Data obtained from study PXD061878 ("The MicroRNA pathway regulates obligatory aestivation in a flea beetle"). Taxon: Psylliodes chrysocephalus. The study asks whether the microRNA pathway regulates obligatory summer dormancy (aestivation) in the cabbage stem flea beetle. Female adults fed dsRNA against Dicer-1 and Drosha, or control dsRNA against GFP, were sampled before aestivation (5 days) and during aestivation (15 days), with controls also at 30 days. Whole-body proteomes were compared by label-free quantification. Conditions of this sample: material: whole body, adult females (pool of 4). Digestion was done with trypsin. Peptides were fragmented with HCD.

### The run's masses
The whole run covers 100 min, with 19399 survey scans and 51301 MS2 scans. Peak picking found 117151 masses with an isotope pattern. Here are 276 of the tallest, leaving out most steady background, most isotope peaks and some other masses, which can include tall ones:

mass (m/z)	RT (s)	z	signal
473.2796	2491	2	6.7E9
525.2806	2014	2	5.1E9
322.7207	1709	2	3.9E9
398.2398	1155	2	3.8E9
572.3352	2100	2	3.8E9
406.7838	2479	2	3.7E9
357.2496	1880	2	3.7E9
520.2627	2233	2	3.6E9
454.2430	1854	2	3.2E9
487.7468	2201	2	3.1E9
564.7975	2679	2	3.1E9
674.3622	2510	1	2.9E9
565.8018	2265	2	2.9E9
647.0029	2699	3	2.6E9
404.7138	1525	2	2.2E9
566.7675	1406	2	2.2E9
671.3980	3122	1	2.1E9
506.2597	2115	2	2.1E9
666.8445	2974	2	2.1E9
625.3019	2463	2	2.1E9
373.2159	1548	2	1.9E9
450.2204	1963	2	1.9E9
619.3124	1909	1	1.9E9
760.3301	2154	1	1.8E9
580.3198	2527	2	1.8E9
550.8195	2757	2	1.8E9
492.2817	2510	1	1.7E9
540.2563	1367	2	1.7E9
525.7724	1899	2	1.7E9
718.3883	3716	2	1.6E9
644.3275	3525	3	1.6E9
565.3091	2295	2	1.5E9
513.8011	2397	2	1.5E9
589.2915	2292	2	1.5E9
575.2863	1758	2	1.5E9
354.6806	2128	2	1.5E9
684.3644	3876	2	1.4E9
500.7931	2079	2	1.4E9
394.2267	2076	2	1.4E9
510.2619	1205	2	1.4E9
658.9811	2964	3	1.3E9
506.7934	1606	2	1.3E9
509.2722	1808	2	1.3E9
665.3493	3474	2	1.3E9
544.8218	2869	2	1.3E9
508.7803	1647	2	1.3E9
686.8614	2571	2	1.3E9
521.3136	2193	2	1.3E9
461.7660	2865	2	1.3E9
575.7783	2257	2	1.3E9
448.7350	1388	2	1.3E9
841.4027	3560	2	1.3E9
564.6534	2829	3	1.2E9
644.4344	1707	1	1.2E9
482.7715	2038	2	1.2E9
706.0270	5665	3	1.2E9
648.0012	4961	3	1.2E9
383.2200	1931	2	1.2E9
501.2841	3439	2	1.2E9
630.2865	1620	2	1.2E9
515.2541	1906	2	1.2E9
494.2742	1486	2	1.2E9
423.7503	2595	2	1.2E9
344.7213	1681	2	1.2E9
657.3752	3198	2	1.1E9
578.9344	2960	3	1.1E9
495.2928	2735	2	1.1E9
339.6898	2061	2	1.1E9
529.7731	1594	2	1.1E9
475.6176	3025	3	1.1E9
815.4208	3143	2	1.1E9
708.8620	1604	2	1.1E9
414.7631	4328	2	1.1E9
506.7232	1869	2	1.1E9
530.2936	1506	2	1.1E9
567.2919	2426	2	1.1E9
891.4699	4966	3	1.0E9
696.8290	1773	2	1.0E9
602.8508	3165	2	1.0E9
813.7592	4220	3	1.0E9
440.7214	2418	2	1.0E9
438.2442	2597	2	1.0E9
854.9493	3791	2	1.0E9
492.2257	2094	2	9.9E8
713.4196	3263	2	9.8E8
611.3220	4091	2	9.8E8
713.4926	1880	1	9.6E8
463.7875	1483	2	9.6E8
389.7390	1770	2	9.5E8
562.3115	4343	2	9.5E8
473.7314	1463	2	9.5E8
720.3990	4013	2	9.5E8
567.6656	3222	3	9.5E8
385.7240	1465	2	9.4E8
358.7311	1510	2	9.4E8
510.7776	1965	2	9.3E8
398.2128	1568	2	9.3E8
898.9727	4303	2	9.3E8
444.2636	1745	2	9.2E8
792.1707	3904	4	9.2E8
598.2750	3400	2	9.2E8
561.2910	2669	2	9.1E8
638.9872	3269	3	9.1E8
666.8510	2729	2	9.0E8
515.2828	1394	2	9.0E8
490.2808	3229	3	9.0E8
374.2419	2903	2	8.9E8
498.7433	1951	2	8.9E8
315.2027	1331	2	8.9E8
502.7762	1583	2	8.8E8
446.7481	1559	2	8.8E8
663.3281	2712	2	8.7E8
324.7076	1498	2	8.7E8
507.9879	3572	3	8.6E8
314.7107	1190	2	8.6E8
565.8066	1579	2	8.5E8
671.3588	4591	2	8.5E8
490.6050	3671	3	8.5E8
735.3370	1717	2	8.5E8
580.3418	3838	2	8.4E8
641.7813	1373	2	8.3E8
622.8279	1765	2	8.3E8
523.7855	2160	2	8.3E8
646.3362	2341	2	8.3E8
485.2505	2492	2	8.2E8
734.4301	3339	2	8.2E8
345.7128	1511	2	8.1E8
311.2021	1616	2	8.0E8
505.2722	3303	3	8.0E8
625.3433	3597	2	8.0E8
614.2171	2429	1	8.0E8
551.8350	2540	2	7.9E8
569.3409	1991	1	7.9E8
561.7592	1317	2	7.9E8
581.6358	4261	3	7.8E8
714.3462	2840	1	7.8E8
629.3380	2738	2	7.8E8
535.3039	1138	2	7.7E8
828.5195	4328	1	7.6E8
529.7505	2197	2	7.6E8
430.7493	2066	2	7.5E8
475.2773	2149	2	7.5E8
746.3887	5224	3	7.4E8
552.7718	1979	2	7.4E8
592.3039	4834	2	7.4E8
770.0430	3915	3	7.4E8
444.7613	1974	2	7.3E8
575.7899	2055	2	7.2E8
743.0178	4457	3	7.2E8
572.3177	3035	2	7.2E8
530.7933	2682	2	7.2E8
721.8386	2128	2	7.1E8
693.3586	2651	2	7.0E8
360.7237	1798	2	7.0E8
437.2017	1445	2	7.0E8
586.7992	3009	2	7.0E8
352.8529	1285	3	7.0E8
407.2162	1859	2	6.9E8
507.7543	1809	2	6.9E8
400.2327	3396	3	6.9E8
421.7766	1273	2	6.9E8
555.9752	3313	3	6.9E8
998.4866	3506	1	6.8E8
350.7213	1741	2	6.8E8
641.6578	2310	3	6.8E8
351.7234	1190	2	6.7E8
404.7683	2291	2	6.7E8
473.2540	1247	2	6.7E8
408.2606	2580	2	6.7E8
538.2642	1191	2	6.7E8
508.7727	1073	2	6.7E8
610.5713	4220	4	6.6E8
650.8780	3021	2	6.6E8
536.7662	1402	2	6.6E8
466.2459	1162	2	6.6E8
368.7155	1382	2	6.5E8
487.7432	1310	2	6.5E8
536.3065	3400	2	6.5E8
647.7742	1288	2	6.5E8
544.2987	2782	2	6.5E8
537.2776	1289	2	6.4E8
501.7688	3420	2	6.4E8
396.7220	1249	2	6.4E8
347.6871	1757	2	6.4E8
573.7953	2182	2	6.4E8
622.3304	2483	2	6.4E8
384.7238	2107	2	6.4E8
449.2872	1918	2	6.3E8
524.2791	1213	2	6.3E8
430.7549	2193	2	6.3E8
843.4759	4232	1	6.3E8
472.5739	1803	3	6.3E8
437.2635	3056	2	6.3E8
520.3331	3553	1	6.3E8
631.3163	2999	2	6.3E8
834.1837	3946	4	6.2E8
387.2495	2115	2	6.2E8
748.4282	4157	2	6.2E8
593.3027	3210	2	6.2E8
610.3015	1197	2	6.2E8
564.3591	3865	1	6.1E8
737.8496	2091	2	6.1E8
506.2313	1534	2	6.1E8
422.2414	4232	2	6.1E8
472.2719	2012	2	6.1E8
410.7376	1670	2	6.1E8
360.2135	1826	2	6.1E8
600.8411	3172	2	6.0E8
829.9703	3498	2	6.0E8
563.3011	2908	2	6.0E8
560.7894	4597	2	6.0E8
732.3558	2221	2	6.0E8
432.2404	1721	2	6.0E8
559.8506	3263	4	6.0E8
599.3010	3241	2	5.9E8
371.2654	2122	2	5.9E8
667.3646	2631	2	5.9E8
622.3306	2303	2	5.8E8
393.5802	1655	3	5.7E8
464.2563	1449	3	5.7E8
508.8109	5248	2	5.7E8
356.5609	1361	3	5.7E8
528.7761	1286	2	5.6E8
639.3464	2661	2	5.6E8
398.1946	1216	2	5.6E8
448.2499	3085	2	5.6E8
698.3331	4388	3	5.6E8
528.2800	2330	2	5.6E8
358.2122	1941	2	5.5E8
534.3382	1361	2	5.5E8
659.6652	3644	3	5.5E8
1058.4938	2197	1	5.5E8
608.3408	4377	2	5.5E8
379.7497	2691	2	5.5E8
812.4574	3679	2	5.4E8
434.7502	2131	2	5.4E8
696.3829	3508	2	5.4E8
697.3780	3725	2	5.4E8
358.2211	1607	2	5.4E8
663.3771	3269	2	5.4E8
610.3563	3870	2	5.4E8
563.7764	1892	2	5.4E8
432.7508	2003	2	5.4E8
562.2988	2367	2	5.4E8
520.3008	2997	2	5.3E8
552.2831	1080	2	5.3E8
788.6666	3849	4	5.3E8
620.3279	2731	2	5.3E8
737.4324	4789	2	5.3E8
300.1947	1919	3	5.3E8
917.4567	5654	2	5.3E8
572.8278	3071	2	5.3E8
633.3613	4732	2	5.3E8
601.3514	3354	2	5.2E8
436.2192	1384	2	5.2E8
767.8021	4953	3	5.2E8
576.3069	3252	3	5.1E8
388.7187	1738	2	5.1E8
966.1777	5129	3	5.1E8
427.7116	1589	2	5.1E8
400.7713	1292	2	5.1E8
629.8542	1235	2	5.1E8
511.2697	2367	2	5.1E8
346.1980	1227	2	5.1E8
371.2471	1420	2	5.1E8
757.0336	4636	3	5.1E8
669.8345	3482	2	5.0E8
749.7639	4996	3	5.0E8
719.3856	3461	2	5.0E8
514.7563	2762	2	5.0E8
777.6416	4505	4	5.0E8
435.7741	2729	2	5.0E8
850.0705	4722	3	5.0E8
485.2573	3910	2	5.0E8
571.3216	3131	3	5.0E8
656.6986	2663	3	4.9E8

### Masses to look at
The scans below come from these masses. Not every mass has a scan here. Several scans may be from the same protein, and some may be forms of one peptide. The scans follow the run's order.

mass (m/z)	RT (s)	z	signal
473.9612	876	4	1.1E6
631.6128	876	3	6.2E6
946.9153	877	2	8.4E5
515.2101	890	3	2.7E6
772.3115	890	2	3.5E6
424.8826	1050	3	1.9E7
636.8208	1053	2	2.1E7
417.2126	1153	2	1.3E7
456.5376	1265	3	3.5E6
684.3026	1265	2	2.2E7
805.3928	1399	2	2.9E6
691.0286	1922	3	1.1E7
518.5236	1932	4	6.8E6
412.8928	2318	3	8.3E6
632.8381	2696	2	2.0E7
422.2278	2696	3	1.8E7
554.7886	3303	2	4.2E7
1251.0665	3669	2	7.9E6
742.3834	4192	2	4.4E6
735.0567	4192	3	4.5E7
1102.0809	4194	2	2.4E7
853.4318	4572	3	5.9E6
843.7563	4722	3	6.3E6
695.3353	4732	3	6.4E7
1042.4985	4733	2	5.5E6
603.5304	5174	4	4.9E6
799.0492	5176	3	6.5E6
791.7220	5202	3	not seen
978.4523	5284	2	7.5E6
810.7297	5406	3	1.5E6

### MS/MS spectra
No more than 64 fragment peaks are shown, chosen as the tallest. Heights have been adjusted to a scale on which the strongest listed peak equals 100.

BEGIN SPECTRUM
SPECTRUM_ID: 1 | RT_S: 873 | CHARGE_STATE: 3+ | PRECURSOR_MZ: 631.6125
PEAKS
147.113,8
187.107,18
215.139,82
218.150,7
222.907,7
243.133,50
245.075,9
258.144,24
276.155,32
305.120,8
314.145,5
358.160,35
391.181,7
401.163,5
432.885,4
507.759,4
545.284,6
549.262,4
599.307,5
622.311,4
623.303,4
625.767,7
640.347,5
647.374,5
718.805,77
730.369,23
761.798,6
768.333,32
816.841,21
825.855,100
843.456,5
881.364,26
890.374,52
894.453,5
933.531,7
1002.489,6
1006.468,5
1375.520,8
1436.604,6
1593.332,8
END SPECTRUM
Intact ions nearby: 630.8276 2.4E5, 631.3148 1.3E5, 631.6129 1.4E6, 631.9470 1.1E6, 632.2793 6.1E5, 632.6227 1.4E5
Peptide call: IEDVGEDEDEDKKDEK (prob. 0.99)
Source protein: Heat shock protein 83 (PSYICH_LOCUS6108, A0A9P0GD21)
Peak annotations: 147.113 y1 +K, 276.155 y2 +E, 391.181 y3 +D, 647.374 y5 +KK, 1006.468 y8 +DED, 625.767 y10²⁺ +DE, 1436.604 y12 +GE, 718.805 y12²⁺, 768.333 y13²⁺ +V, 825.855 y14²⁺ +D, 890.374 y15²⁺ +E, 243.133 b2 +IE, 358.160 b3 +D, 258.144 y2-H2O, 816.841 y14-H2O²⁺, 881.364 y15-H2O²⁺, 215.139 a2, 245.075 internal ED

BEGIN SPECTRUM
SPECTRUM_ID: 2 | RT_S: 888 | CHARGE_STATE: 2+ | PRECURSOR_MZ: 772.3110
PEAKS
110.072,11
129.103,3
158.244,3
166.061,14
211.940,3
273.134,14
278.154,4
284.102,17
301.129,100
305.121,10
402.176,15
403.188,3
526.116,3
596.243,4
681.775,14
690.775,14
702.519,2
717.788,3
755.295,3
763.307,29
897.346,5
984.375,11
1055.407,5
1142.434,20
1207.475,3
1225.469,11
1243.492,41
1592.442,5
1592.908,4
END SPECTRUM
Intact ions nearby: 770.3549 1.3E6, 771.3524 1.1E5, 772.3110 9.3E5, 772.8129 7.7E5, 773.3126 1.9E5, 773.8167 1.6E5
Peptide call: YHTSASGDEAC(+57.02)SMK (prob. 0.99)
Source protein: Heat shock protein 83 (PSYICH_LOCUS6108, A0A9P0GD21)
Peak annotations: 278.154 y2 +MK, 596.243 y5 +AC(+57.02)S, 897.346 y8 +GDE, 984.375 y9 +S, 1055.407 y10 +A, 1142.434 y11 +S, 1243.492 y12 +T, 690.775 y13²⁺ +H, 301.129 b2 +YH, 402.176 b3 +T, 129.103 y1-H2O, 1225.469 y12-H2O, 681.775 y13-H2O²⁺, 273.134 a2, 763.307 p-H2O²⁺, 110.072 imm. H

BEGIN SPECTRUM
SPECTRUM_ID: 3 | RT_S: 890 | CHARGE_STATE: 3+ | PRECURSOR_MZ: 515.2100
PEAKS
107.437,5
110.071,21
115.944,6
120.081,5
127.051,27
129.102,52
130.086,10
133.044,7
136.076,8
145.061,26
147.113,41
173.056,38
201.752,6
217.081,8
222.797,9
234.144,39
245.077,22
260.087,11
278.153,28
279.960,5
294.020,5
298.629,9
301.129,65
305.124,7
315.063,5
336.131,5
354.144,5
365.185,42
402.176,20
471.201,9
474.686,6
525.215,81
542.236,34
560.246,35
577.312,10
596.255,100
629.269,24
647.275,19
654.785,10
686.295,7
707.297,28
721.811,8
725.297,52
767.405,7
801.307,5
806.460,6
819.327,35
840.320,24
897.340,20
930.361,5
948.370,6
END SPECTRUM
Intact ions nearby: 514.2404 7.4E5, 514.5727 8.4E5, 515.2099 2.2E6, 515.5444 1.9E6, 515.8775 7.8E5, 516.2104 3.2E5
Same neutral mass as scan 2, in a different charge state and at about the same time. Recurring here: that scan's b2, b3, y2, y5 and y8.
Peptide call: YHTSASGDEAC(+57.02)SMK (prob. 0.98)
Source protein: Heat shock protein 83 (PSYICH_LOCUS6108, A0A9P0GD21)
Peak annotations: 147.113 y1 +K, 278.153 y2 +M, 365.185 y3 +S, 525.215 y4 +C(+57.02), 596.255 y5 +A, 298.629 y5²⁺, 725.297 y6 +E, 840.320 y7 +D, 897.340 y8 +G, 301.129 b2 +YH, 402.176 b3 +T, 560.246 b5 +SA, 647.275 b6 +S, 819.327 b8 +GD, 948.370 b9 +E, 474.686 b9²⁺, 129.102 y1-H2O, 130.086 y1-NH3, 354.144 y6-H2O²⁺, 471.201 b4-H2O, 542.236 b5-H2O, 629.269 b6-H2O, 686.295 b7-H2O, 801.307 b8-H2O, 930.361 b9-H2O, 127.051 internal SG-H2O, 145.061 internal SG, 173.056 internal GD, 217.081 internal DE-CO, 245.077 internal DE, 260.087 internal SGD, 110.071 imm. H, 133.044 imm. C(cam), 136.076 imm. Y

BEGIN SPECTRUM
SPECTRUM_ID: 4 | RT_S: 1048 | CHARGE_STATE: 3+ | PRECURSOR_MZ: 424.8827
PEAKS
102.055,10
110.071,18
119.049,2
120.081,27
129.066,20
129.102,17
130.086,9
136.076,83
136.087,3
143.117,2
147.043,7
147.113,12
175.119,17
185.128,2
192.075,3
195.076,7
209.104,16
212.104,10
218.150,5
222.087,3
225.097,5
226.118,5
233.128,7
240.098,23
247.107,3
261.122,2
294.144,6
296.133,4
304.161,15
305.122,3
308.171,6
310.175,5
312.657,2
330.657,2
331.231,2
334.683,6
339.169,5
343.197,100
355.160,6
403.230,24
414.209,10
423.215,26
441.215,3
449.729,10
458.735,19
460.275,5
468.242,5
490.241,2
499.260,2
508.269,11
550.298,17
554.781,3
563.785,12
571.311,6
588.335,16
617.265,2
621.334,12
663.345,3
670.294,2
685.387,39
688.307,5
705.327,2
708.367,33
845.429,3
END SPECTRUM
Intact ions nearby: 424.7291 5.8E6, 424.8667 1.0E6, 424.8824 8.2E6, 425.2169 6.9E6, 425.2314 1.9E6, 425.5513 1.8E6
Peptide call: EQVAHSAFVER (prob. 0.99)
Source protein: Heat shock protein 83 (PSYICH_LOCUS6108, A0A9P0GD21)
Peak annotations: 175.119 y1 +R, 304.161 y2 +E, 403.230 y3 +V, 550.298 y4 +F, 621.334 y5 +A, 708.367 y6 +S, 845.429 y7 +H, 423.215 y7²⁺, 458.735 y8²⁺ +A, 508.269 y9²⁺ +V, 414.209 y7-H2O²⁺, 449.729 y8-H2O²⁺, 499.260 y9-H2O²⁺, 563.785 y10-NH3²⁺, 240.098 b2-H2O, 339.169 b3-H2O, 705.327 b7-H2O, 102.055 a1, 296.133 internal AHS, 308.171 internal VAH, 110.071 imm. H, 120.081 imm. F

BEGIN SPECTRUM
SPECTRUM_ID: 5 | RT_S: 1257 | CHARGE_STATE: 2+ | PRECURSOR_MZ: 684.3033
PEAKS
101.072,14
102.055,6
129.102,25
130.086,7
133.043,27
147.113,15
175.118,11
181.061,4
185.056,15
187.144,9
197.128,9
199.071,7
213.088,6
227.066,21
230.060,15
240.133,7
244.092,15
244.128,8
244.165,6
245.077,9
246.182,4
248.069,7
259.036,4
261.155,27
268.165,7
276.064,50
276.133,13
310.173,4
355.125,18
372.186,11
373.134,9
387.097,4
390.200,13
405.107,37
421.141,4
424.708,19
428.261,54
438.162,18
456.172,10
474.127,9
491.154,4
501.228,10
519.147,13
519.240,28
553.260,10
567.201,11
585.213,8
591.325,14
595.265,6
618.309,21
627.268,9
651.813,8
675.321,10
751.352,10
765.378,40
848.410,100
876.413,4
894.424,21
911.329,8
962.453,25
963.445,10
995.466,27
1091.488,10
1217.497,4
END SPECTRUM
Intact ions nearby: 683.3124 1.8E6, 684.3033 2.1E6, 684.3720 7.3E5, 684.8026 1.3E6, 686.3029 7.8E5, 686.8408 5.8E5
Peptide call: EDQTEFVEENK (prob. 0.99)
Source protein: Heat shock protein 83 (PSYICH_LOCUS6108, A0A9P0GD21)
Peak annotations: 147.113 y1 +K, 261.155 y2 +N, 390.200 y3 +E, 519.240 y4 +E, 618.309 y5 +V, 765.378 y6 +F, 894.424 y7 +E, 995.466 y8 +T, 245.077 b2 +ED, 373.134 b3 +Q, 129.102 y1-H2O, 130.086 y1-NH3, 244.128 y2-NH3, 372.186 y3-H2O, 501.228 y4-H2O, 876.413 y7-H2O, 553.260 y9-H2O²⁺, 227.066 b2-H2O, 355.125 b3-H2O, 456.172 b4-H2O, 585.213 b5-H2O, 102.055 a1, 101.072 imm. Q
Likely co-fragmented peptide: C(+57.02)DENPC(+57.02)YPGVR, 2+, precursor 683.78. Ions: 175.118 y1, 276.064 b2, 405.107 b3, 428.261 y4, 519.147 b4, 591.325 y5, 751.352 y6, 848.410 y7, 962.453 y8, 1091.488 y9

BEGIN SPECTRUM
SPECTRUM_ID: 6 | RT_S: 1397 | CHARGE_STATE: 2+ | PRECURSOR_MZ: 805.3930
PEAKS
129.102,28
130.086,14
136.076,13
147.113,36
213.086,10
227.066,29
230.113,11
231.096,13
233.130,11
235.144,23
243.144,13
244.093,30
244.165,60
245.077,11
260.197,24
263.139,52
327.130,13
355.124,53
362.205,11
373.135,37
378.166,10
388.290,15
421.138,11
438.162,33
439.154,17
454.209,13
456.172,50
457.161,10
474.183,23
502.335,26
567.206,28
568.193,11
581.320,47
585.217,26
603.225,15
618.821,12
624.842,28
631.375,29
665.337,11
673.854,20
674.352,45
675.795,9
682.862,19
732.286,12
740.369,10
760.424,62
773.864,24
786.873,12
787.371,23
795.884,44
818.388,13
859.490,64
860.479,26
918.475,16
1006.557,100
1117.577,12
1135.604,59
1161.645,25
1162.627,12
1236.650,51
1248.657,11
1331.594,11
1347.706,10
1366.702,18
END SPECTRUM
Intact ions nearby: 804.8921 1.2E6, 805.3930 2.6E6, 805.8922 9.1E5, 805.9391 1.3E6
Peptide call: EDQTEFVEENKIK picked at isotope +1 (prob. 0.99)
Source protein: Heat shock protein 83 (PSYICH_LOCUS6108, A0A9P0GD21)
Peak annotations: 147.113 y1 +K, 260.197 y2 +I, 388.290 y3 +K, 502.335 y4 +N, 631.375 y5 +E, 760.424 y6 +E, 859.490 y7 +V, 1006.557 y8 +F, 1135.604 y9 +E, 1236.650 y10 +T, 618.821 y10²⁺, 682.862 y11²⁺ +Q, 740.369 y12²⁺ +D, 245.077 b2 +ED, 373.135 b3 +Q, 474.183 b4 +T, 603.225 b5 +E, 129.102 y1-H2O, 130.086 y1-NH3, 1117.577 y9-H2O, 673.854 y11-H2O²⁺, 674.352 y11-NH3²⁺, 227.066 b2-H2O, 355.124 b3-H2O, 456.172 b4-H2O, 457.161 b4-NH3, 585.217 b5-H2O, 732.286 b6-H2O, 795.884 p-H2O²⁺, 213.086 internal TE-H2O, 230.113 internal QT, 231.096 internal TE, 243.144 internal NK, 244.093 internal DQ, 378.166 internal TEF

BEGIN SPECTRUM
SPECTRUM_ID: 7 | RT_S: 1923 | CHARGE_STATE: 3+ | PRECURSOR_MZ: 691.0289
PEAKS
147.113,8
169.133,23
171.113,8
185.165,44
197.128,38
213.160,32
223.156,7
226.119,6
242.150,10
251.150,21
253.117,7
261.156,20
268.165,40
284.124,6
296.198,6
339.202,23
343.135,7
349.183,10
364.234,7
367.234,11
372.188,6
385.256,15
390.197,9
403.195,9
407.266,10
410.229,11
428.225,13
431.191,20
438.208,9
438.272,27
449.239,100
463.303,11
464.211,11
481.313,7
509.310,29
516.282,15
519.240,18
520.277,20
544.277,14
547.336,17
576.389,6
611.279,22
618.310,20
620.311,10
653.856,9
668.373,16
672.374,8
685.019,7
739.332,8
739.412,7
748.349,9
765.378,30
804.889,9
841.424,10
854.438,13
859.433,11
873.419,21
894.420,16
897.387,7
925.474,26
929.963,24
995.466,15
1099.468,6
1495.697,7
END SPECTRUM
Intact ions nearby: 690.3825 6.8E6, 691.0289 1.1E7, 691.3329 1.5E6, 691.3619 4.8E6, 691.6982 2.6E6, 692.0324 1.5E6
Relative to scan 5, this peptide measures about 703.47 Da heavier. Shared peaks include that scan's y1, y2, y3, y4, y5, y6, y7 and y8.
Peptide call: IVLHIKEDQTEFVEENK (prob. 0.99)
Source protein: Heat shock protein 83 (PSYICH_LOCUS6108, A0A9P0GD21)
Peak annotations: 147.113 y1 +K, 261.156 y2 +N, 390.197 y3 +E, 519.240 y4 +E, 618.310 y5 +V, 765.378 y6 +F, 894.420 y7 +E, 995.466 y8 +T, 1495.697 y12, 748.349 y12²⁺, 804.889 y13²⁺ +I, 873.419 y14²⁺ +H, 929.963 y15²⁺ +L, 620.311 y15³⁺, 213.160 b2 +IV, 463.303 b4 +LH, 576.389 b5 +I, 653.856 b11²⁺, 372.188 y3-H2O, 185.165 a2, 685.019 p-H2O³⁺, 364.234 internal LHI

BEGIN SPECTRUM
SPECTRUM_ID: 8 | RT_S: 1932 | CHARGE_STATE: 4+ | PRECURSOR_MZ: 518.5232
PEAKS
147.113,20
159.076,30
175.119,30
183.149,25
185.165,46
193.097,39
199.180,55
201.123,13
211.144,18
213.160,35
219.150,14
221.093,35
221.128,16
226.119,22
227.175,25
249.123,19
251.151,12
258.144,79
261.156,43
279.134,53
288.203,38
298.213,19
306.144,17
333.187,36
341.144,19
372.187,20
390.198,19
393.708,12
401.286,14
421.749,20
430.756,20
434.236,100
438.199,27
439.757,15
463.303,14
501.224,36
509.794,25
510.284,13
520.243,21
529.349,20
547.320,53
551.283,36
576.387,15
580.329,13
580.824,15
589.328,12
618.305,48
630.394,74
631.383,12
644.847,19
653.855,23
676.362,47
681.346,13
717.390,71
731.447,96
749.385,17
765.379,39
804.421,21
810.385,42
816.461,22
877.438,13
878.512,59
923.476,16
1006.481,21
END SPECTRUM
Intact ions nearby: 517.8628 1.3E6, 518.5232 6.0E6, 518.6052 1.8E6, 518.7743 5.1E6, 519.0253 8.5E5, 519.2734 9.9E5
The same neutral mass as scan 7, in a different charge state and at about the same time. Recurring here: that scan's b4, b5, b11²⁺, y1, y2, y3, y5 and y6.
Peptide call: IVLHIKEDQTEFVEENK (prob. 0.99)
Source protein: Heat shock protein 83 (PSYICH_LOCUS6108, A0A9P0GD21)
Peak annotations: 147.113 y1 +K, 261.156 y2 +N, 390.198 y3 +E, 618.305 y5 +VE, 765.379 y6 +F, 213.160 b2 +IV, 463.303 b4 +LH, 576.387 b5 +I, 589.328 b10²⁺, 653.855 b11²⁺ +E, 372.187 y3-H2O, 580.329 b10-H2O²⁺, 580.824 b10-NH3²⁺, 644.847 b11-H2O²⁺, 185.165 a2

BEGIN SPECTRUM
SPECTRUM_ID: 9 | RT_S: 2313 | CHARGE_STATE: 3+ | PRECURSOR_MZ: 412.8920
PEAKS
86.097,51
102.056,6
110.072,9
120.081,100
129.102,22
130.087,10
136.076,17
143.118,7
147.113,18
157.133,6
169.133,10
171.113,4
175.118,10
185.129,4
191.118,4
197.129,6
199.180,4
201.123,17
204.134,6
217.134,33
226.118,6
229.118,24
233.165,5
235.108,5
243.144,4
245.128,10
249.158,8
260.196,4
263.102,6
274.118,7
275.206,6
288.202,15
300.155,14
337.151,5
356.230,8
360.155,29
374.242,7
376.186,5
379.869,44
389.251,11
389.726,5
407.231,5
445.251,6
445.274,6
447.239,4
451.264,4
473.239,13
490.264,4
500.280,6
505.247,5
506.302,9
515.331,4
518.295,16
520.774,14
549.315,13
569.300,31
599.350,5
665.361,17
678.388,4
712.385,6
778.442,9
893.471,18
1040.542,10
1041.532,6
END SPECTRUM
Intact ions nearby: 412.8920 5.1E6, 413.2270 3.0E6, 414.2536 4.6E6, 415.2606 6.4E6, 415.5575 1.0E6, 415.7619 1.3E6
Peptide call: VPFDLFENKK (prob. 0.99)
Source protein: Heat shock protein 83 (PSYICH_LOCUS6108, A0A9P0GD21)
Peak annotations: 147.113 y1 +K, 275.206 y2 +K, 389.251 y3 +N, 518.295 y4 +E, 665.361 y5 +F, 778.442 y6 +L, 389.726 y6²⁺, 893.471 y7 +D, 447.239 y7²⁺, 1040.542 y8 +F, 520.774 y8²⁺, 569.300 y9²⁺ +P, 379.869 y9³⁺, 197.129 b2 +VP, 129.102 y1-H2O, 130.087 y1-NH3, 500.280 y4-H2O, 169.133 a2, 201.123 internal DL-CO, 217.134 internal PF-CO, 229.118 internal DL, 235.108 internal FD-CO, 243.144 internal NK, 245.128 internal PF, 263.102 internal FD, 360.155 internal PFD, 376.186 internal FDL, 473.239 internal PFDL, 86.097 imm. L/I, 102.056 imm. E, 120.081 imm. F

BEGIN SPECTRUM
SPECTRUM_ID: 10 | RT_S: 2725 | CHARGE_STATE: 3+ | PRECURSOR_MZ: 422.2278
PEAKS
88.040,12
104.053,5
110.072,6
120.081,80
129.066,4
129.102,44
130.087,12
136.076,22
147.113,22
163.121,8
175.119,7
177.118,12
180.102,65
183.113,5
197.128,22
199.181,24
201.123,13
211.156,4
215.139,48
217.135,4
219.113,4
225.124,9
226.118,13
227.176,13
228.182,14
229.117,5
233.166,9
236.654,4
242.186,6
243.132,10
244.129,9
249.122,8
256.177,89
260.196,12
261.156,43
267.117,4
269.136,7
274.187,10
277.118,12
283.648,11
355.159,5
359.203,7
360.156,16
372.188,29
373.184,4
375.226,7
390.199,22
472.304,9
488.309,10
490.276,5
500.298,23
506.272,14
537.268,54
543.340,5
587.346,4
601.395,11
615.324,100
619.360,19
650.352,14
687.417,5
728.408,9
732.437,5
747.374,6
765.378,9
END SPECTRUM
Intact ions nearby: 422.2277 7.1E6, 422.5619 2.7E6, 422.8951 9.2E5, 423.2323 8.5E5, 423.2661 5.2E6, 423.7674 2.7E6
Peptide call: RVPFDLFENK (prob. 0.99)
Source protein: Heat shock protein 83 (PSYICH_LOCUS6108, A0A9P0GD21)
Peak annotations: 147.113 y1 +K, 261.156 y2 +N, 390.199 y3 +E, 537.268 y4 +F, 269.136 y4²⁺, 650.352 y5 +L, 765.378 y6 +D, 256.177 b2 +RV, 177.118 b3²⁺ +P, 500.298 b4 +F, 615.324 b5 +D, 728.408 b6 +L, 129.102 y1-H2O, 130.087 y1-NH3, 244.129 y2-NH3, 372.188 y3-H2O, 747.374 y6-H2O, 120.081 b2-NH3²⁺, 228.182 a2, 472.304 a4, 197.128 internal VP, 201.123 internal DL-CO, 229.117 internal DL, 249.122 internal FE-CO, 277.118 internal FE, 360.156 internal PFD, 88.040 imm. D

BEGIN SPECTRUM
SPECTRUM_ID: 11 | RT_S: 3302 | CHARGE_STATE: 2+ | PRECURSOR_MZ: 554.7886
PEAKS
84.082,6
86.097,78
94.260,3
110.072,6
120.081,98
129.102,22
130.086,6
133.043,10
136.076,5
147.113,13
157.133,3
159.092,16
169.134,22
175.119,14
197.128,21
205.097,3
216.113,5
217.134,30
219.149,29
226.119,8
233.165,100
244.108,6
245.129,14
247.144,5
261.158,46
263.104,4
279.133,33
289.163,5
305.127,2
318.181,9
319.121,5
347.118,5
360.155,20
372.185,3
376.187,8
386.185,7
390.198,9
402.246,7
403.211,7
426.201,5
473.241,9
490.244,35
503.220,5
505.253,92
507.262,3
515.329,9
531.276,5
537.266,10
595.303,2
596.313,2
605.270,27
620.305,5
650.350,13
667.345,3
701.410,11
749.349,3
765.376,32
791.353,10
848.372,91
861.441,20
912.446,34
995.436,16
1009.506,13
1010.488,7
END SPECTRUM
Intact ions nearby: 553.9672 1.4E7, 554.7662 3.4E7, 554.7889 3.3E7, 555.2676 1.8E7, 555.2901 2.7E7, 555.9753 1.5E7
Against scan 9, this peptide measures about 128.09 Da lighter. Shared peaks include scan 9's b2 and y1. Shifted by that mass: that scan's y3 to 261.158 (y2 here), y4 to 390.198 (y3 here), y5 to 537.266 (y4 here), y6 to 650.350 (y5 here), y7 to 765.376 (y6 here).
Peptide call: VPFDLFENK (prob. 0.99)
Source protein: Heat shock protein 83 (PSYICH_LOCUS6108, A0A9P0GD21)
Peak annotations: 147.113 y1 +K, 261.158 y2 +N, 390.198 y3 +E, 537.266 y4 +F, 650.350 y5 +L, 765.376 y6 +D, 912.446 y7 +F, 1009.506 y8 +P, 505.253 y8²⁺, 197.128 b2 +VP, 129.102 y1-H2O, 130.086 y1-NH3, 372.185 y3-H2O, 169.134 a2, 217.134 internal PF-CO, 245.129 internal PF, 263.104 internal FD, 360.155 internal PFD, 376.187 internal FDL, 473.241 internal PFDL, 620.305 internal PFDLF, 749.349 internal PFDLFE, 84.082 imm. K-NH3, 86.097 imm. L/I, 120.081 imm. F

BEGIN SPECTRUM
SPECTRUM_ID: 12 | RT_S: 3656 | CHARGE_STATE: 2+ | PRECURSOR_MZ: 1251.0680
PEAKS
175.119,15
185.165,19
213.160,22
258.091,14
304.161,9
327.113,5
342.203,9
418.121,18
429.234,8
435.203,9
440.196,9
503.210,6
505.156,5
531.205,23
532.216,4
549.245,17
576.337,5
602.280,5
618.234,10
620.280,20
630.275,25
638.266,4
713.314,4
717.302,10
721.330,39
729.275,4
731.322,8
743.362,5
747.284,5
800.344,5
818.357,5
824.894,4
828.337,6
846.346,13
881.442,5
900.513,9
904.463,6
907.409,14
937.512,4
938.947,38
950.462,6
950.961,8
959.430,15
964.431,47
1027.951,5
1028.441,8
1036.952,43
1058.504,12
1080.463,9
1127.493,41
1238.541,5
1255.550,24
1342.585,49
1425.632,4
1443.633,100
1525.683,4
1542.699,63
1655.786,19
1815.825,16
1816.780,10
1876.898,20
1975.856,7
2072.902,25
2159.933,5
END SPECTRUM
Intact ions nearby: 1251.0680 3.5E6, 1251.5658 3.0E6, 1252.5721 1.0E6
Peptide call: LVESPC(+57.02)C(+57.02)IVTSQYGWTANMER (prob. 0.99)
Source protein: Heat shock protein 83 (PSYICH_LOCUS6108, A0A9P0GD21)
Peak annotations: 175.119 y1 +R, 304.161 y2 +E, 435.203 y3 +M, 549.245 y4 +N, 620.280 y5 +A, 721.330 y6 +T, 907.409 y7 +W, 964.431 y8 +G, 1127.493 y9 +Y, 1255.550 y10 +Q, 1342.585 y11 +S, 1443.633 y12 +T, 1542.699 y13 +V, 1655.786 y14 +I, 1815.825 y15 +C(+57.02), 1975.856 y16 +C(+57.02), 2072.902 y17 +P, 1036.952 y17²⁺, 2159.933 y18 +S, 1080.463 y18²⁺, 213.160 b2 +LV, 342.203 b3 +E, 429.234 b4 +S, 846.346 b7 +PC(+57.02)C(+57.02), 959.430 b8 +I, 1058.504 b9 +V, 532.216 y4-NH3, 1425.632 y12-H2O, 713.314 y12-H2O²⁺, 1525.683 y13-NH3, 1027.951 y17-H2O²⁺, 1028.441 y17-NH3²⁺, 828.337 b7-H2O, 185.165 a2, 818.357 a7, 258.091 internal PC(+57.02), 418.121 internal PC(+57.02)C(+57.02), 505.156 internal SPC(+57.02)C(+57.02), 531.205 internal PC(+57.02)C(+57.02)I, 630.275 internal PC(+57.02)C(+57.02)IV, 731.322 internal PC(+57.02)C(+57.02)IVT

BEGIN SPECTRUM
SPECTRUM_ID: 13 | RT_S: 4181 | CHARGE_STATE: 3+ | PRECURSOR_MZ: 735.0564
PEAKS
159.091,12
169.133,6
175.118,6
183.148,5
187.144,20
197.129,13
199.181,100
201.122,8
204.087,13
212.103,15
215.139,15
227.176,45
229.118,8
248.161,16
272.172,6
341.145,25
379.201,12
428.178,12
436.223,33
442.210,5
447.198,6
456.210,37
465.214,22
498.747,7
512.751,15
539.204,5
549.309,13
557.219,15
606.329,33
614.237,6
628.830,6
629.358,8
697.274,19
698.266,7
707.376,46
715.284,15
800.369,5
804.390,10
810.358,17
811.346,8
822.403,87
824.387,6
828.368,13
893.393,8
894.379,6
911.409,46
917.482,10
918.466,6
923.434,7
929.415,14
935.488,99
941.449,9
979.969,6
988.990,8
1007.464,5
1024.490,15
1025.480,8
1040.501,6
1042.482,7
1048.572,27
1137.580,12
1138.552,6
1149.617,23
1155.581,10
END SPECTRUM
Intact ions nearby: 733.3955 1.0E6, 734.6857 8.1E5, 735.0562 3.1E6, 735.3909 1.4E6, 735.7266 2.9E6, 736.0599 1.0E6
Peptide call: IIPNESEGTLTIIDTGIGMTK (prob. 0.99)
Source protein: Heat shock protein 83 (PSYICH_LOCUS6108, A0A9P0GD21)
Peak annotations: 248.161 y2 +TK, 379.201 y3 +M, 436.223 y4 +G, 549.309 y5 +I, 606.329 y6 +G, 707.376 y7 +T, 822.403 y8 +D, 935.488 y9 +I, 1048.572 y10 +I, 1149.617 y11 +T, 988.990 y19²⁺, 227.176 b2 +II, 941.449 b9, 1155.581 b11 +LT, 804.390 y8-H2O, 917.482 y9-H2O, 918.466 y9-NH3, 1137.580 b11-H2O, 199.181 a2, 187.144 internal TL-CO, 197.129 internal TL-H2O, 201.122 internal ID-CO, 212.103 internal PN, 215.139 internal TL, 229.118 internal ID, 341.145 internal PNE, 428.178 internal PNES, 557.219 internal PNESE

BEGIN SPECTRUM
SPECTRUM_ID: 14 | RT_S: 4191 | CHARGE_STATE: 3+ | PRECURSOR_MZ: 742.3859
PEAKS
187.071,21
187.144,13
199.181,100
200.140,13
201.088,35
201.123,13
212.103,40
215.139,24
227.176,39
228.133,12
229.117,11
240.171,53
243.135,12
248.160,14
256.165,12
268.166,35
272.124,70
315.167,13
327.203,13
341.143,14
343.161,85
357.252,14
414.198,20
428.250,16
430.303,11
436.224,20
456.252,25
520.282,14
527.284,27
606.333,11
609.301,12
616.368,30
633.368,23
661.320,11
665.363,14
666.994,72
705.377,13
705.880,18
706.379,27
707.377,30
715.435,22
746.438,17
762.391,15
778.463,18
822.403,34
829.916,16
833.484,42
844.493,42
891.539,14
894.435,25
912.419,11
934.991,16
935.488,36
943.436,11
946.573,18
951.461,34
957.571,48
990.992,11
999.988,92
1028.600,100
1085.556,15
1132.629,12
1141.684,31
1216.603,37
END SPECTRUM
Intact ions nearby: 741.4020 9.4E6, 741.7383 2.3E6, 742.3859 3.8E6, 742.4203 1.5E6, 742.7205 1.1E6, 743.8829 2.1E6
Relative to scan 13, the neutral mass is about 21.99 Da heavier. The peaks in common include scan 13's b2, y2, y4, y6, y7, y8 and y9. Shifted by that mass, divided by the ion's charge: that scan's y19²⁺ to 999.988.
Peptide call: IIPNESEGTLTIIDTGIGMTK + a sodium ion in place of a proton (+21.982 Da) (site open) (prob. 0.90)
Source protein: Heat shock protein 83 (PSYICH_LOCUS6108, A0A9P0GD21)
Peak annotations: 248.160 y2 +TK, 436.224 y4 +GM, 606.333 y6 +GI, 707.377 y7 +T, 822.403 y8 +D, 935.488 y9 +I, 829.916 y16²⁺, 894.435 y17²⁺ +E, 951.461 y18²⁺ +N, 999.988 y19²⁺ +P, 666.994 y19³⁺, 227.176 b2 +II, 199.181 a2, 228.133 internal GIG, 341.143 internal PNE

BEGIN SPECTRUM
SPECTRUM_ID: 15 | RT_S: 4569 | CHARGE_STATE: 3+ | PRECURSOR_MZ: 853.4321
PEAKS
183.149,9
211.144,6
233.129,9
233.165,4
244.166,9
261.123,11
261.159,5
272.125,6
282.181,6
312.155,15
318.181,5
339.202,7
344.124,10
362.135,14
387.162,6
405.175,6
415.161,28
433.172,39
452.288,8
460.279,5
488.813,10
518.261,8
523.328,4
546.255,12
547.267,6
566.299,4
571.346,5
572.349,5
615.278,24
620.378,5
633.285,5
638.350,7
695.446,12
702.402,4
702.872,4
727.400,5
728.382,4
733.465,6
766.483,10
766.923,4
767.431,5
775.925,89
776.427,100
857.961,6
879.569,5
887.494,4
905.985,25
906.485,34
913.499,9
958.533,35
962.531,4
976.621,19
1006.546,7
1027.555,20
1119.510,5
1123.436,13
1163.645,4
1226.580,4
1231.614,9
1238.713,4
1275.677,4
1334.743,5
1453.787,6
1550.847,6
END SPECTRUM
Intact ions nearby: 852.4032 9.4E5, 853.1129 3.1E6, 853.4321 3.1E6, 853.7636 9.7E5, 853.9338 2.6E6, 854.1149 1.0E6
Peptide call: RGFEVIYMTEPIDEYVVQQLK picked at isotope +1 (prob. 0.15); alternatively RGFEVIYMTEPIDEYVVQ(+0.98)QLK (prob. 0.15); alternatively RGFEVIYMTEPIDEYVVQQ(+0.98)LK (prob. 0.10); alternatively SLENKGLDNVAFNHSSEDIKNVK (prob. 0.05)
Source protein: Heat shock protein 83 (PSYICH_LOCUS6108, A0A9P0GD21), if the peptide is right
Peak annotations, taking the likeliest candidate: 1006.546 y8, 702.402 b6, 1226.580 b10

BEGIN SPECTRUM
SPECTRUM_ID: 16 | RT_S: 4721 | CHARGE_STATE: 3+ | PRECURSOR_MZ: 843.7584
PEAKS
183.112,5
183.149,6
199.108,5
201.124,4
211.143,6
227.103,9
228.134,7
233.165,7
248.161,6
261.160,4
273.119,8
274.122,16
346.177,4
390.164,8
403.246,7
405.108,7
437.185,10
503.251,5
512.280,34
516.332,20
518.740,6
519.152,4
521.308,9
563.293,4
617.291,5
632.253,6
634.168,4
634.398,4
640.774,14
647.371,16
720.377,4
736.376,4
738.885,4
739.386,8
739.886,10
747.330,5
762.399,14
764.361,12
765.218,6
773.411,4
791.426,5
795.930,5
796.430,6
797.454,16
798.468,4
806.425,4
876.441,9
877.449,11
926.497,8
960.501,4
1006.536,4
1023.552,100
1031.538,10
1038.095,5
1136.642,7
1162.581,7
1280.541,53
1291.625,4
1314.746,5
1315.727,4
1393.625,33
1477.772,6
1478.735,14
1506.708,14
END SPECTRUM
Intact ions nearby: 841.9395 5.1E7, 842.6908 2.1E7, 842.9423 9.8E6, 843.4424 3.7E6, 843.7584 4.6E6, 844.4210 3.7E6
Peptide call: RVFIMDNC(+57.02)EDLIPEYLNFIK (prob. 0.99)
Source protein: Heat shock protein 83 (PSYICH_LOCUS6108, A0A9P0GD21)
Peak annotations: 521.308 y4, 261.160 y4²⁺, 634.398 y5 +L, 797.454 y6 +Y, 926.497 y7 +E, 1023.552 y8 +P, 512.280 y8²⁺, 1136.642 y9 +I, 403.246 b3 +RVF, 516.332 b4 +I, 647.371 b5 +M, 762.399 b6 +D, 876.441 b7 +N, 518.740 b8²⁺ +C(+57.02), 1280.541 b10 +ED, 640.774 b10²⁺, 1393.625 b11 +L, 1506.708 b12 +I, 738.885 y12-NH3²⁺, 183.149 internal IP-CO, 199.108 internal PE-CO, 211.143 internal IP, 227.103 internal PE, 228.134 internal LN, 390.164 internal PEY, 405.108 internal C(+57.02)ED, 503.251 internal IPEY, 519.152 internal DNC(+57.02)E, 617.291 internal PEYLN, 764.361 internal PEYLNF

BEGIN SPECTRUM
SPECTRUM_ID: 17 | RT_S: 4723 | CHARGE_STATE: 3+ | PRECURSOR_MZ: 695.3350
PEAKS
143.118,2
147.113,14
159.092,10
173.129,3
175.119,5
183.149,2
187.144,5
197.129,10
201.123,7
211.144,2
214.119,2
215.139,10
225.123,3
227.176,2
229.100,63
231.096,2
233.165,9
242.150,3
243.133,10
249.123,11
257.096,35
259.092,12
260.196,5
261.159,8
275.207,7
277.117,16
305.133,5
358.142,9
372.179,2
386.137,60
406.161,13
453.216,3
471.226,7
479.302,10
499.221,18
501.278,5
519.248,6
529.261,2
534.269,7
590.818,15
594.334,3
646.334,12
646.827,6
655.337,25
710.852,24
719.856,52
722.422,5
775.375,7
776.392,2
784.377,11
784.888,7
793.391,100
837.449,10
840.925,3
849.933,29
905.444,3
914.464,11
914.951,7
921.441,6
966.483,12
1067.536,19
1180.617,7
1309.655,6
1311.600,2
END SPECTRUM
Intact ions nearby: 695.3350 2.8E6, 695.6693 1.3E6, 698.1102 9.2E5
Peptide call: C(+39.99)LELFEELTEDKDGFKK (prob. 0.75)
Source protein: Heat shock protein 83 (PSYICH_LOCUS6108, A0A9P0GD21), if the peptide is right
Peak annotations: 147.113 y1 +K, 275.207 y2 +K, 479.302 y4 +GF, 594.334 y5 +D, 722.422 y6 +K, 837.449 y7 +D, 966.483 y8 +E, 1067.536 y9 +T, 534.269 y9²⁺, 1180.617 y10 +L, 590.818 y10²⁺, 1309.655 y11 +E, 655.337 y11²⁺, 719.856 y12²⁺ +E, 793.391 y13²⁺ +F, 849.933 y14²⁺ +L, 914.464 y15²⁺ +E, 257.096 b2 +C(+39.99)L, 386.137 b3 +E, 499.221 b4 +L, 646.334 y11-H2O²⁺, 646.827 y11-NH3²⁺, 710.852 y12-H2O²⁺, 784.377 y13-H2O²⁺, 784.888 y13-NH3²⁺, 840.925 y14-H2O²⁺, 905.444 y15-H2O²⁺, 229.100 a2, 358.142 a3, 471.226 a4, 187.144 internal LT-CO, 197.129 internal LT-H2O, 215.139 internal LT, 225.123 internal LE-H2O, 231.096 internal TE, 233.165 internal LF-CO, 243.133 internal LE, 249.123 internal FE-CO, 259.092 internal EE, 261.159 internal LF, 277.117 internal FE, 372.179 internal EEL, 406.161 internal FEE, 519.248 internal ELFE

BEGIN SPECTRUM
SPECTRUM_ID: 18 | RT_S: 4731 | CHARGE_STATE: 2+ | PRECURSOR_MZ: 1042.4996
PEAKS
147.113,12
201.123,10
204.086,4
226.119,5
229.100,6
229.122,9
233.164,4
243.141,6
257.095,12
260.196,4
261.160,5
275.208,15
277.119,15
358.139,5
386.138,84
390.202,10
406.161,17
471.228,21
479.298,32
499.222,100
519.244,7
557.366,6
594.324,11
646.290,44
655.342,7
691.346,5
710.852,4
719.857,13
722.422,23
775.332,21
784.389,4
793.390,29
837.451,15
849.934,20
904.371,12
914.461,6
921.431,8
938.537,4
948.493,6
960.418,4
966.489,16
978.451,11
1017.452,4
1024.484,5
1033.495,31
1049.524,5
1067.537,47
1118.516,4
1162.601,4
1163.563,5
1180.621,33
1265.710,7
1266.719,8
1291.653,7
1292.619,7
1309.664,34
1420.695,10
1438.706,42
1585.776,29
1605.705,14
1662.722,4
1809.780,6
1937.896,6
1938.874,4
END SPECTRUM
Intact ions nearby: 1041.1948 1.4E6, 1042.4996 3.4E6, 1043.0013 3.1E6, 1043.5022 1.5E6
Peptide call: C(+39.99)LELFEELTEDKDGFKK (prob. 0.75)
Source protein: Heat shock protein 83 (PSYICH_LOCUS6108, A0A9P0GD21), if the peptide is right
Peak annotations: 147.113 y1 +K, 275.208 y2 +K, 479.298 y4 +GF, 594.324 y5 +D, 722.422 y6 +K, 837.451 y7 +D, 966.489 y8 +E, 1067.537 y9 +T, 1180.621 y10 +L, 1309.664 y11 +E, 655.342 y11²⁺, 1438.706 y12 +E, 719.857 y12²⁺, 1585.776 y13 +F, 793.390 y13²⁺, 849.934 y14²⁺ +L, 914.461 y15²⁺ +E, 257.095 b2 +C(+39.99)L, 386.138 b3 +E, 499.222 b4 +L, 646.290 b5 +F, 775.332 b6 +E, 904.371 b7 +E, 1017.452 b8 +L, 1118.516 b9 +T, 1605.705 b13, 1662.722 b14 +G, 1809.780 b15 +F, 1937.896 b16 +K, 1049.524 y9-H2O, 1162.601 y10-H2O, 1291.653 y11-H2O, 1420.695 y12-H2O, 710.852 y12-H2O²⁺, 784.389 y13-H2O²⁺, 229.100 a2, 471.228 a4, 1033.495 p-H2O²⁺, 233.164 internal LF-CO, 261.160 internal LF, 277.119 internal FE, 390.202 internal ELF, 406.161 internal FEE, 519.244 internal ELFE

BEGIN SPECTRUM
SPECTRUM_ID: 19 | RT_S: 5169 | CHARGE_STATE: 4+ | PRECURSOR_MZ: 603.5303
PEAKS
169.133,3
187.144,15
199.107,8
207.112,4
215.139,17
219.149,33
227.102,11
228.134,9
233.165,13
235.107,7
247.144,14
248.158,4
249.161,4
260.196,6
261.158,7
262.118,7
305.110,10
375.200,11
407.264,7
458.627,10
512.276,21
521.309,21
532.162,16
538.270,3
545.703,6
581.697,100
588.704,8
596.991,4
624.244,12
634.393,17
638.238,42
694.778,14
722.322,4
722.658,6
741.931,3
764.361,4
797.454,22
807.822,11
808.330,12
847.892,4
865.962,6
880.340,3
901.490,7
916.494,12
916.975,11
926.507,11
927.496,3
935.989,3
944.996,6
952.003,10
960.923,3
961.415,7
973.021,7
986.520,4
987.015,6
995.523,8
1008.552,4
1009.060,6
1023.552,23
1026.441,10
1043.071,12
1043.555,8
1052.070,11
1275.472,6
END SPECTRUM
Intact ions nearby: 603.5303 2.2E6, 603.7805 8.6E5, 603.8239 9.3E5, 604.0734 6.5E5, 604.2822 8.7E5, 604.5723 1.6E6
Against scan 16, this peptide measures about 118.16 Da lighter. Recurring here: scan 16's y4, y4²⁺, y5, y6, y7, y8 and y8²⁺. Moved by the same mass: that scan's b11 to 1275.472 (b10 here).
Peptide call: VFIMDNC(+57.02)EDLIPEYLNFIK with a calcium ion in place of two protons (+37.947 Da) (unlocalised) (prob. 0.90)
Source protein: Heat shock protein 83 (PSYICH_LOCUS6108, A0A9P0GD21)
Peak annotations: 260.196 y2 +IK, 407.264 y3 +F, 521.309 y4 +N, 261.158 y4²⁺, 634.393 y5 +L, 797.454 y6 +Y, 926.507 y7 +E, 1023.552 y8 +P, 512.276 y8²⁺, 960.923 y15²⁺, 1026.441 y16²⁺ +M, 247.144 b2 +VF, 1275.472 b10, 219.149 a2, 375.200 internal LNF, 538.270 internal YLNF, 764.361 internal PEYLNF

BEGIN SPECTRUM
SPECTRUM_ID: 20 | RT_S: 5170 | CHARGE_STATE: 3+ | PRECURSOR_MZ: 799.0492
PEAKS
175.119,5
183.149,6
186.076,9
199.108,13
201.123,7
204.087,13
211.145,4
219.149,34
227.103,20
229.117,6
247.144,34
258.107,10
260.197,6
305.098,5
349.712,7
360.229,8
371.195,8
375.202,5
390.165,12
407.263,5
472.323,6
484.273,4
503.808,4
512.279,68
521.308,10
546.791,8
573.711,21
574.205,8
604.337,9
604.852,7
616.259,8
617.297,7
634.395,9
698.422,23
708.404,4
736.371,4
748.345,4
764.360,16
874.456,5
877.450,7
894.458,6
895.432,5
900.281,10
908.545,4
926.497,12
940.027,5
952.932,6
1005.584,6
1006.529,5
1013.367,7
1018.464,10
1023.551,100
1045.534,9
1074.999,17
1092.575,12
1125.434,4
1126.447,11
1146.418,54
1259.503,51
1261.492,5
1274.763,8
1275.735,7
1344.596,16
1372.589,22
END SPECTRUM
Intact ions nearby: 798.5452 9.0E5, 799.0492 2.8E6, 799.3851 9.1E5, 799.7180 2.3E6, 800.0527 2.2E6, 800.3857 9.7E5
Compared with scan 19, the neutral mass is about 15.97 Da lighter. Shared peaks include that scan's b2, y2, y3, y4, y5, y7, y8 and y8²⁺. Moved by the same mass, divided by the ion's charge: that scan's b10 to 1259.503, y15²⁺ to 952.932, y16²⁺ to 1018.464.
Peptide call: VFIMDNC(+57.02)EDLIPEYLNFIK + a sodium ion in place of a proton (+21.982 Da) (site open) (prob. 0.90)
Source protein: Heat shock protein 83 (PSYICH_LOCUS6108, A0A9P0GD21)
Peak annotations: 260.197 y2 +IK, 407.263 y3 +F, 521.308 y4 +N, 634.395 y5 +L, 926.497 y7 +EY, 1023.551 y8 +P, 512.279 y8²⁺, 895.432 y14²⁺, 952.932 y15²⁺ +D, 1018.464 y16²⁺ +M, 1074.999 y17²⁺ +I, 247.144 b2 +VF, 360.229 b3 +I, 1146.418 b9, 1259.503 b10 +L, 1372.589 b11 +I, 1006.529 y8-NH3, 219.149 a2, 1344.596 a11, 183.149 internal IP-CO, 199.108 internal PE-CO, 201.123 internal DL-CO, 211.145 internal IP, 227.103 internal PE, 229.117 internal DL, 375.202 internal LNF, 390.165 internal PEY, 764.360 internal PEYLNF

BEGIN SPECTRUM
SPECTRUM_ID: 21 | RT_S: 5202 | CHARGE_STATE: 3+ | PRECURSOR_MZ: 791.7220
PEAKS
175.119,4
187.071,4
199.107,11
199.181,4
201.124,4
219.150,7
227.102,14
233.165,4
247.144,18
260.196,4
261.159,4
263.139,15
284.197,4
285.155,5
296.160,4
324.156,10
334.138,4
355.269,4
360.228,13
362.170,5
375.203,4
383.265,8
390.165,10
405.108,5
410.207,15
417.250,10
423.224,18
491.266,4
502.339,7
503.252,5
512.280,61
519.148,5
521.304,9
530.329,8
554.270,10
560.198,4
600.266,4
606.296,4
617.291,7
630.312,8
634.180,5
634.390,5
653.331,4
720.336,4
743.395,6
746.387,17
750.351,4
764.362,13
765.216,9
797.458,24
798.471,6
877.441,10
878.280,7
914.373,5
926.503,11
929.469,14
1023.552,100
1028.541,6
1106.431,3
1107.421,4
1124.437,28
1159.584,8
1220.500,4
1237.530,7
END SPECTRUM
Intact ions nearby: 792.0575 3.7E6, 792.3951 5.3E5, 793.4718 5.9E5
Relative to scan 20, the neutral mass is about 21.98 Da lighter. Recurring here: scan 20's b2, b3, y2, y4, y5, y7, y8 and y8²⁺. Moved by the same mass: scan 20's b9 to 1124.437, b10 to 1237.530.
Peptide call: VFIMDNC(+57.02)EDLIPEYLNFIK (prob. 0.99)
Source protein: Heat shock protein 83 (PSYICH_LOCUS6108, A0A9P0GD21)
Peak annotations: 260.196 y2 +IK, 521.304 y4 +NF, 261.159 y4²⁺, 634.390 y5 +L, 797.458 y6 +Y, 926.503 y7 +E, 1023.552 y8 +P, 512.280 y8²⁺, 247.144 b2 +VF, 360.228 b3 +I, 491.266 b4 +M, 606.296 b5 +D, 720.336 b6 +N, 1124.437 b9 +C(+57.02)ED, 1237.530 b10 +L, 1106.431 b9-H2O, 1107.421 b9-NH3, 1220.500 b10-NH3, 219.150 a2, 199.107 internal PE-CO, 227.102 internal PE, 375.203 internal LNF, 390.165 internal PEY, 405.108 internal C(+57.02)ED, 503.252 internal IPEY, 519.148 internal DNC(+57.02)E, 617.291 internal PEYLN, 764.362 internal PEYLNF

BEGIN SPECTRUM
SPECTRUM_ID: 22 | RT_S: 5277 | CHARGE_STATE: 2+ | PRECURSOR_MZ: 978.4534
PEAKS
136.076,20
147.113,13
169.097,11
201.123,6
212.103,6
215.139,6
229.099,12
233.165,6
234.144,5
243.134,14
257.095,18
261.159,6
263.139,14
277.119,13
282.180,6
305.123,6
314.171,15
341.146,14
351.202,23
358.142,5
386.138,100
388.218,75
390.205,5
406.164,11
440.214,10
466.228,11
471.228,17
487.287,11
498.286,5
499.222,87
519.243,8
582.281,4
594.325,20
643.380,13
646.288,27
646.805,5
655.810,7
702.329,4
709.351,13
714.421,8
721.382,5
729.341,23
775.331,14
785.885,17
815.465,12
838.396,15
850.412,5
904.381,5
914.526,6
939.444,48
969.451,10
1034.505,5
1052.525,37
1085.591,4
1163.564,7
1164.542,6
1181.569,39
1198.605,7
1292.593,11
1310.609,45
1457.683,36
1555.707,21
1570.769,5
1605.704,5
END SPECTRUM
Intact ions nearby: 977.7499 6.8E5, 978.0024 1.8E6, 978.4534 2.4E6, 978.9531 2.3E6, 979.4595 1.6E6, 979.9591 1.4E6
Peptide call: C(+39.99)LELFEELTEDKDGFK (prob. 0.75)
Source protein: Heat shock protein 83 (PSYICH_LOCUS6108, A0A9P0GD21), if the peptide is right
Peak annotations: 147.113 y1 +K, 351.202 y3 +GF, 466.228 y4 +D, 594.325 y5 +K, 709.351 y6 +D, 838.396 y7 +E, 939.444 y8 +T, 1052.525 y9 +L, 1181.569 y10 +E, 1310.609 y11 +E, 655.810 y11²⁺, 1457.683 y12 +F, 729.341 y12²⁺, 1570.769 y13 +L, 785.885 y13²⁺, 850.412 y14²⁺ +E, 257.095 b2 +C(+39.99)L, 386.138 b3 +E, 499.222 b4 +L, 646.288 b5 +F, 775.331 b6 +E, 904.381 b7 +E, 1605.704 b13, 1034.505 y9-H2O, 1163.564 y10-H2O, 1164.542 y10-NH3, 582.281 y10-H2O²⁺, 1292.593 y11-H2O, 646.805 y11-H2O²⁺, 229.099 a2, 358.142 a3, 471.228 a4, 969.451 p-H2O²⁺, 215.139 internal LT, 233.165 internal LF-CO, 243.134 internal LE, 261.159 internal LF, 277.119 internal FE, 390.205 internal ELF, 406.164 internal FEE, 519.243 internal ELFE

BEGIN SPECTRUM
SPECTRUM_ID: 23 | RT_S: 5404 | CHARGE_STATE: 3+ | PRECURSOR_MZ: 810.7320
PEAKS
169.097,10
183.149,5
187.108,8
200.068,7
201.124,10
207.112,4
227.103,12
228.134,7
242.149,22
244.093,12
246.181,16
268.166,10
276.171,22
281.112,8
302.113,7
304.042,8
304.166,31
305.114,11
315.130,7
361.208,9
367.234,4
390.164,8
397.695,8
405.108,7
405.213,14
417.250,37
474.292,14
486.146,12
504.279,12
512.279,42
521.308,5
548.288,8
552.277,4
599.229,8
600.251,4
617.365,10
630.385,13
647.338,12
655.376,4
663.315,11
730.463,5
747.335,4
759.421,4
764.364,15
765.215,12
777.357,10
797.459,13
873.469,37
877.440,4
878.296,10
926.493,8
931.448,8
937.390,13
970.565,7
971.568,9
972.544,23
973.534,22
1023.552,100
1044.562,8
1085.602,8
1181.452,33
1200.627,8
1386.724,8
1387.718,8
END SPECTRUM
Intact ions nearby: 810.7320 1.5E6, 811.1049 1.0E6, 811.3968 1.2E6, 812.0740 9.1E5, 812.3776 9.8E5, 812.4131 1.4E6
Relative to scan 21, the neutral mass is about 57.03 Da heavier. Shared peaks include that scan's y4, y6, y7, y8 and y8²⁺. Moved by the same mass: that scan's b2 to 304.166, b3 to 417.250, b4 to 548.288, b5 to 663.315, b6 to 777.357.
Peptide call: (+57.02)-VFIMDNC(+57.02)EDLIPEYLNFIK (prob. 0.75)
Source protein: Heat shock protein 83 (PSYICH_LOCUS6108, A0A9P0GD21), if the peptide is right
Peak annotations: 521.308 y4, 797.459 y6 +YL, 926.493 y7 +E, 1023.552 y8 +P, 512.279 y8²⁺, 304.166 b2 +(+57.02)-VF, 417.250 b3 +I, 548.288 b4 +M, 663.315 b5 +D, 777.357 b6 +N, 937.390 b7 +C(+57.02), 1181.452 b9 +ED, 504.279 y4-NH3, 617.365 y5-NH3, 276.171 a2, 227.103 internal PE, 228.134 internal LN, 390.164 internal PEY, 405.108 internal C(+57.02)ED, 764.364 internal PEYLNF

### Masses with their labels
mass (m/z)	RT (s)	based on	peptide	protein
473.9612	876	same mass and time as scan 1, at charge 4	IEDVGEDEDEDKKDEK	Heat shock protein 83 (A0A9P0GD21)
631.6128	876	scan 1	IEDVGEDEDEDKKDEK	Heat shock protein 83 (A0A9P0GD21)
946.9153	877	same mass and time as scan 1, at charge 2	IEDVGEDEDEDKKDEK	Heat shock protein 83 (A0A9P0GD21)
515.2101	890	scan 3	YHTSASGDEAC(+57.02)SMK	Heat shock protein 83 (A0A9P0GD21)
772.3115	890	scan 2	YHTSASGDEAC(+57.02)SMK	Heat shock protein 83 (A0A9P0GD21)
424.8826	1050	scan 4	EQVAHSAFVER	Heat shock protein 83 (A0A9P0GD21)
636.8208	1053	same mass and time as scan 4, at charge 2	EQVAHSAFVER	Heat shock protein 83 (A0A9P0GD21)
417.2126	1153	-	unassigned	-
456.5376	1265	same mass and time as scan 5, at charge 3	EDQTEFVEENK	Heat shock protein 83 (A0A9P0GD21)
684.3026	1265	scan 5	EDQTEFVEENK	Heat shock protein 83 (A0A9P0GD21)
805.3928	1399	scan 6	EDQTEFVEENKIK picked at isotope +1	Heat shock protein 83 (A0A9P0GD21)
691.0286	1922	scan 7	IVLHIKEDQTEFVEENK	Heat shock protein 83 (A0A9P0GD21)
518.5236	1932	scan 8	IVLHIKEDQTEFVEENK	Heat shock protein 83 (A0A9P0GD21)
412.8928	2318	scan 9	VPFDLFENKK	Heat shock protein 83 (A0A9P0GD21)
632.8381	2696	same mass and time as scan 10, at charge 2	RVPFDLFENK	Heat shock protein 83 (A0A9P0GD21)
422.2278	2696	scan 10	RVPFDLFENK	Heat shock protein 83 (A0A9P0GD21)
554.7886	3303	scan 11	VPFDLFENK	Heat shock protein 83 (A0A9P0GD21)
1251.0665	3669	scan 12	LVESPC(+57.02)C(+57.02)IVTSQYGWTANMER	Heat shock protein 83 (A0A9P0GD21)
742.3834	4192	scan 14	IIPNESEGTLTIIDTGIGMTK with a sodium ion in place of a proton (+21.982 Da); the site is not settled	Heat shock protein 83 (A0A9P0GD21)
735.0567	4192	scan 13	IIPNESEGTLTIIDTGIGMTK	Heat shock protein 83 (A0A9P0GD21)
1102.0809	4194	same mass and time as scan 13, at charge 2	IIPNESEGTLTIIDTGIGMTK	Heat shock protein 83 (A0A9P0GD21)
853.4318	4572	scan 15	RGFEVIYMTEPIDEYVVQQLK picked at isotope +1 (only a guess)	Heat shock protein 83 (A0A9P0GD21), if the peptide is right
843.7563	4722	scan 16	RVFIMDNC(+57.02)EDLIPEYLNFIK	Heat shock protein 83 (A0A9P0GD21)
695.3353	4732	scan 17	C(+39.99)LELFEELTEDKDGFKK (uncertain)	Heat shock protein 83 (A0A9P0GD21), if the peptide is right
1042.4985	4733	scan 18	C(+39.99)LELFEELTEDKDGFKK (uncertain)	Heat shock protein 83 (A0A9P0GD21), if the peptide is right
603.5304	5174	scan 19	VFIMDNC(+57.02)EDLIPEYLNFIK plus a calcium ion in place of two protons (+37.947 Da), site not determined	Heat shock protein 83 (A0A9P0GD21)
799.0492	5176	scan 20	VFIMDNC(+57.02)EDLIPEYLNFIK with a sodium ion in place of a proton (+21.982 Da); the site is not settled	Heat shock protein 83 (A0A9P0GD21)
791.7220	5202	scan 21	VFIMDNC(+57.02)EDLIPEYLNFIK	Heat shock protein 83 (A0A9P0GD21)
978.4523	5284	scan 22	C(+39.99)LELFEELTEDKDGFK (uncertain)	Heat shock protein 83 (A0A9P0GD21), if the peptide is right
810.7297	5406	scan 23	(+57.02)-VFIMDNC(+57.02)EDLIPEYLNFIK (uncertain)	Heat shock protein 83 (A0A9P0GD21), if the peptide is right

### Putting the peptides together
- Scans 1, 2, 3, 4, 5, 6, 7, 8, 9, 10, 11, 12, 13, 14, 16, 19, 20 and 21: 13 peptides of Heat shock protein 83 (PSYICH_LOCUS6108, A0A9P0GD21). These scans cover residues 73-93, 179-197, 245-260, 333-343, 354-373, 452-465, 487-497 and 579-599 of its 719 residues. Scans 15, 17, 18, 22 and 23 may belong here too.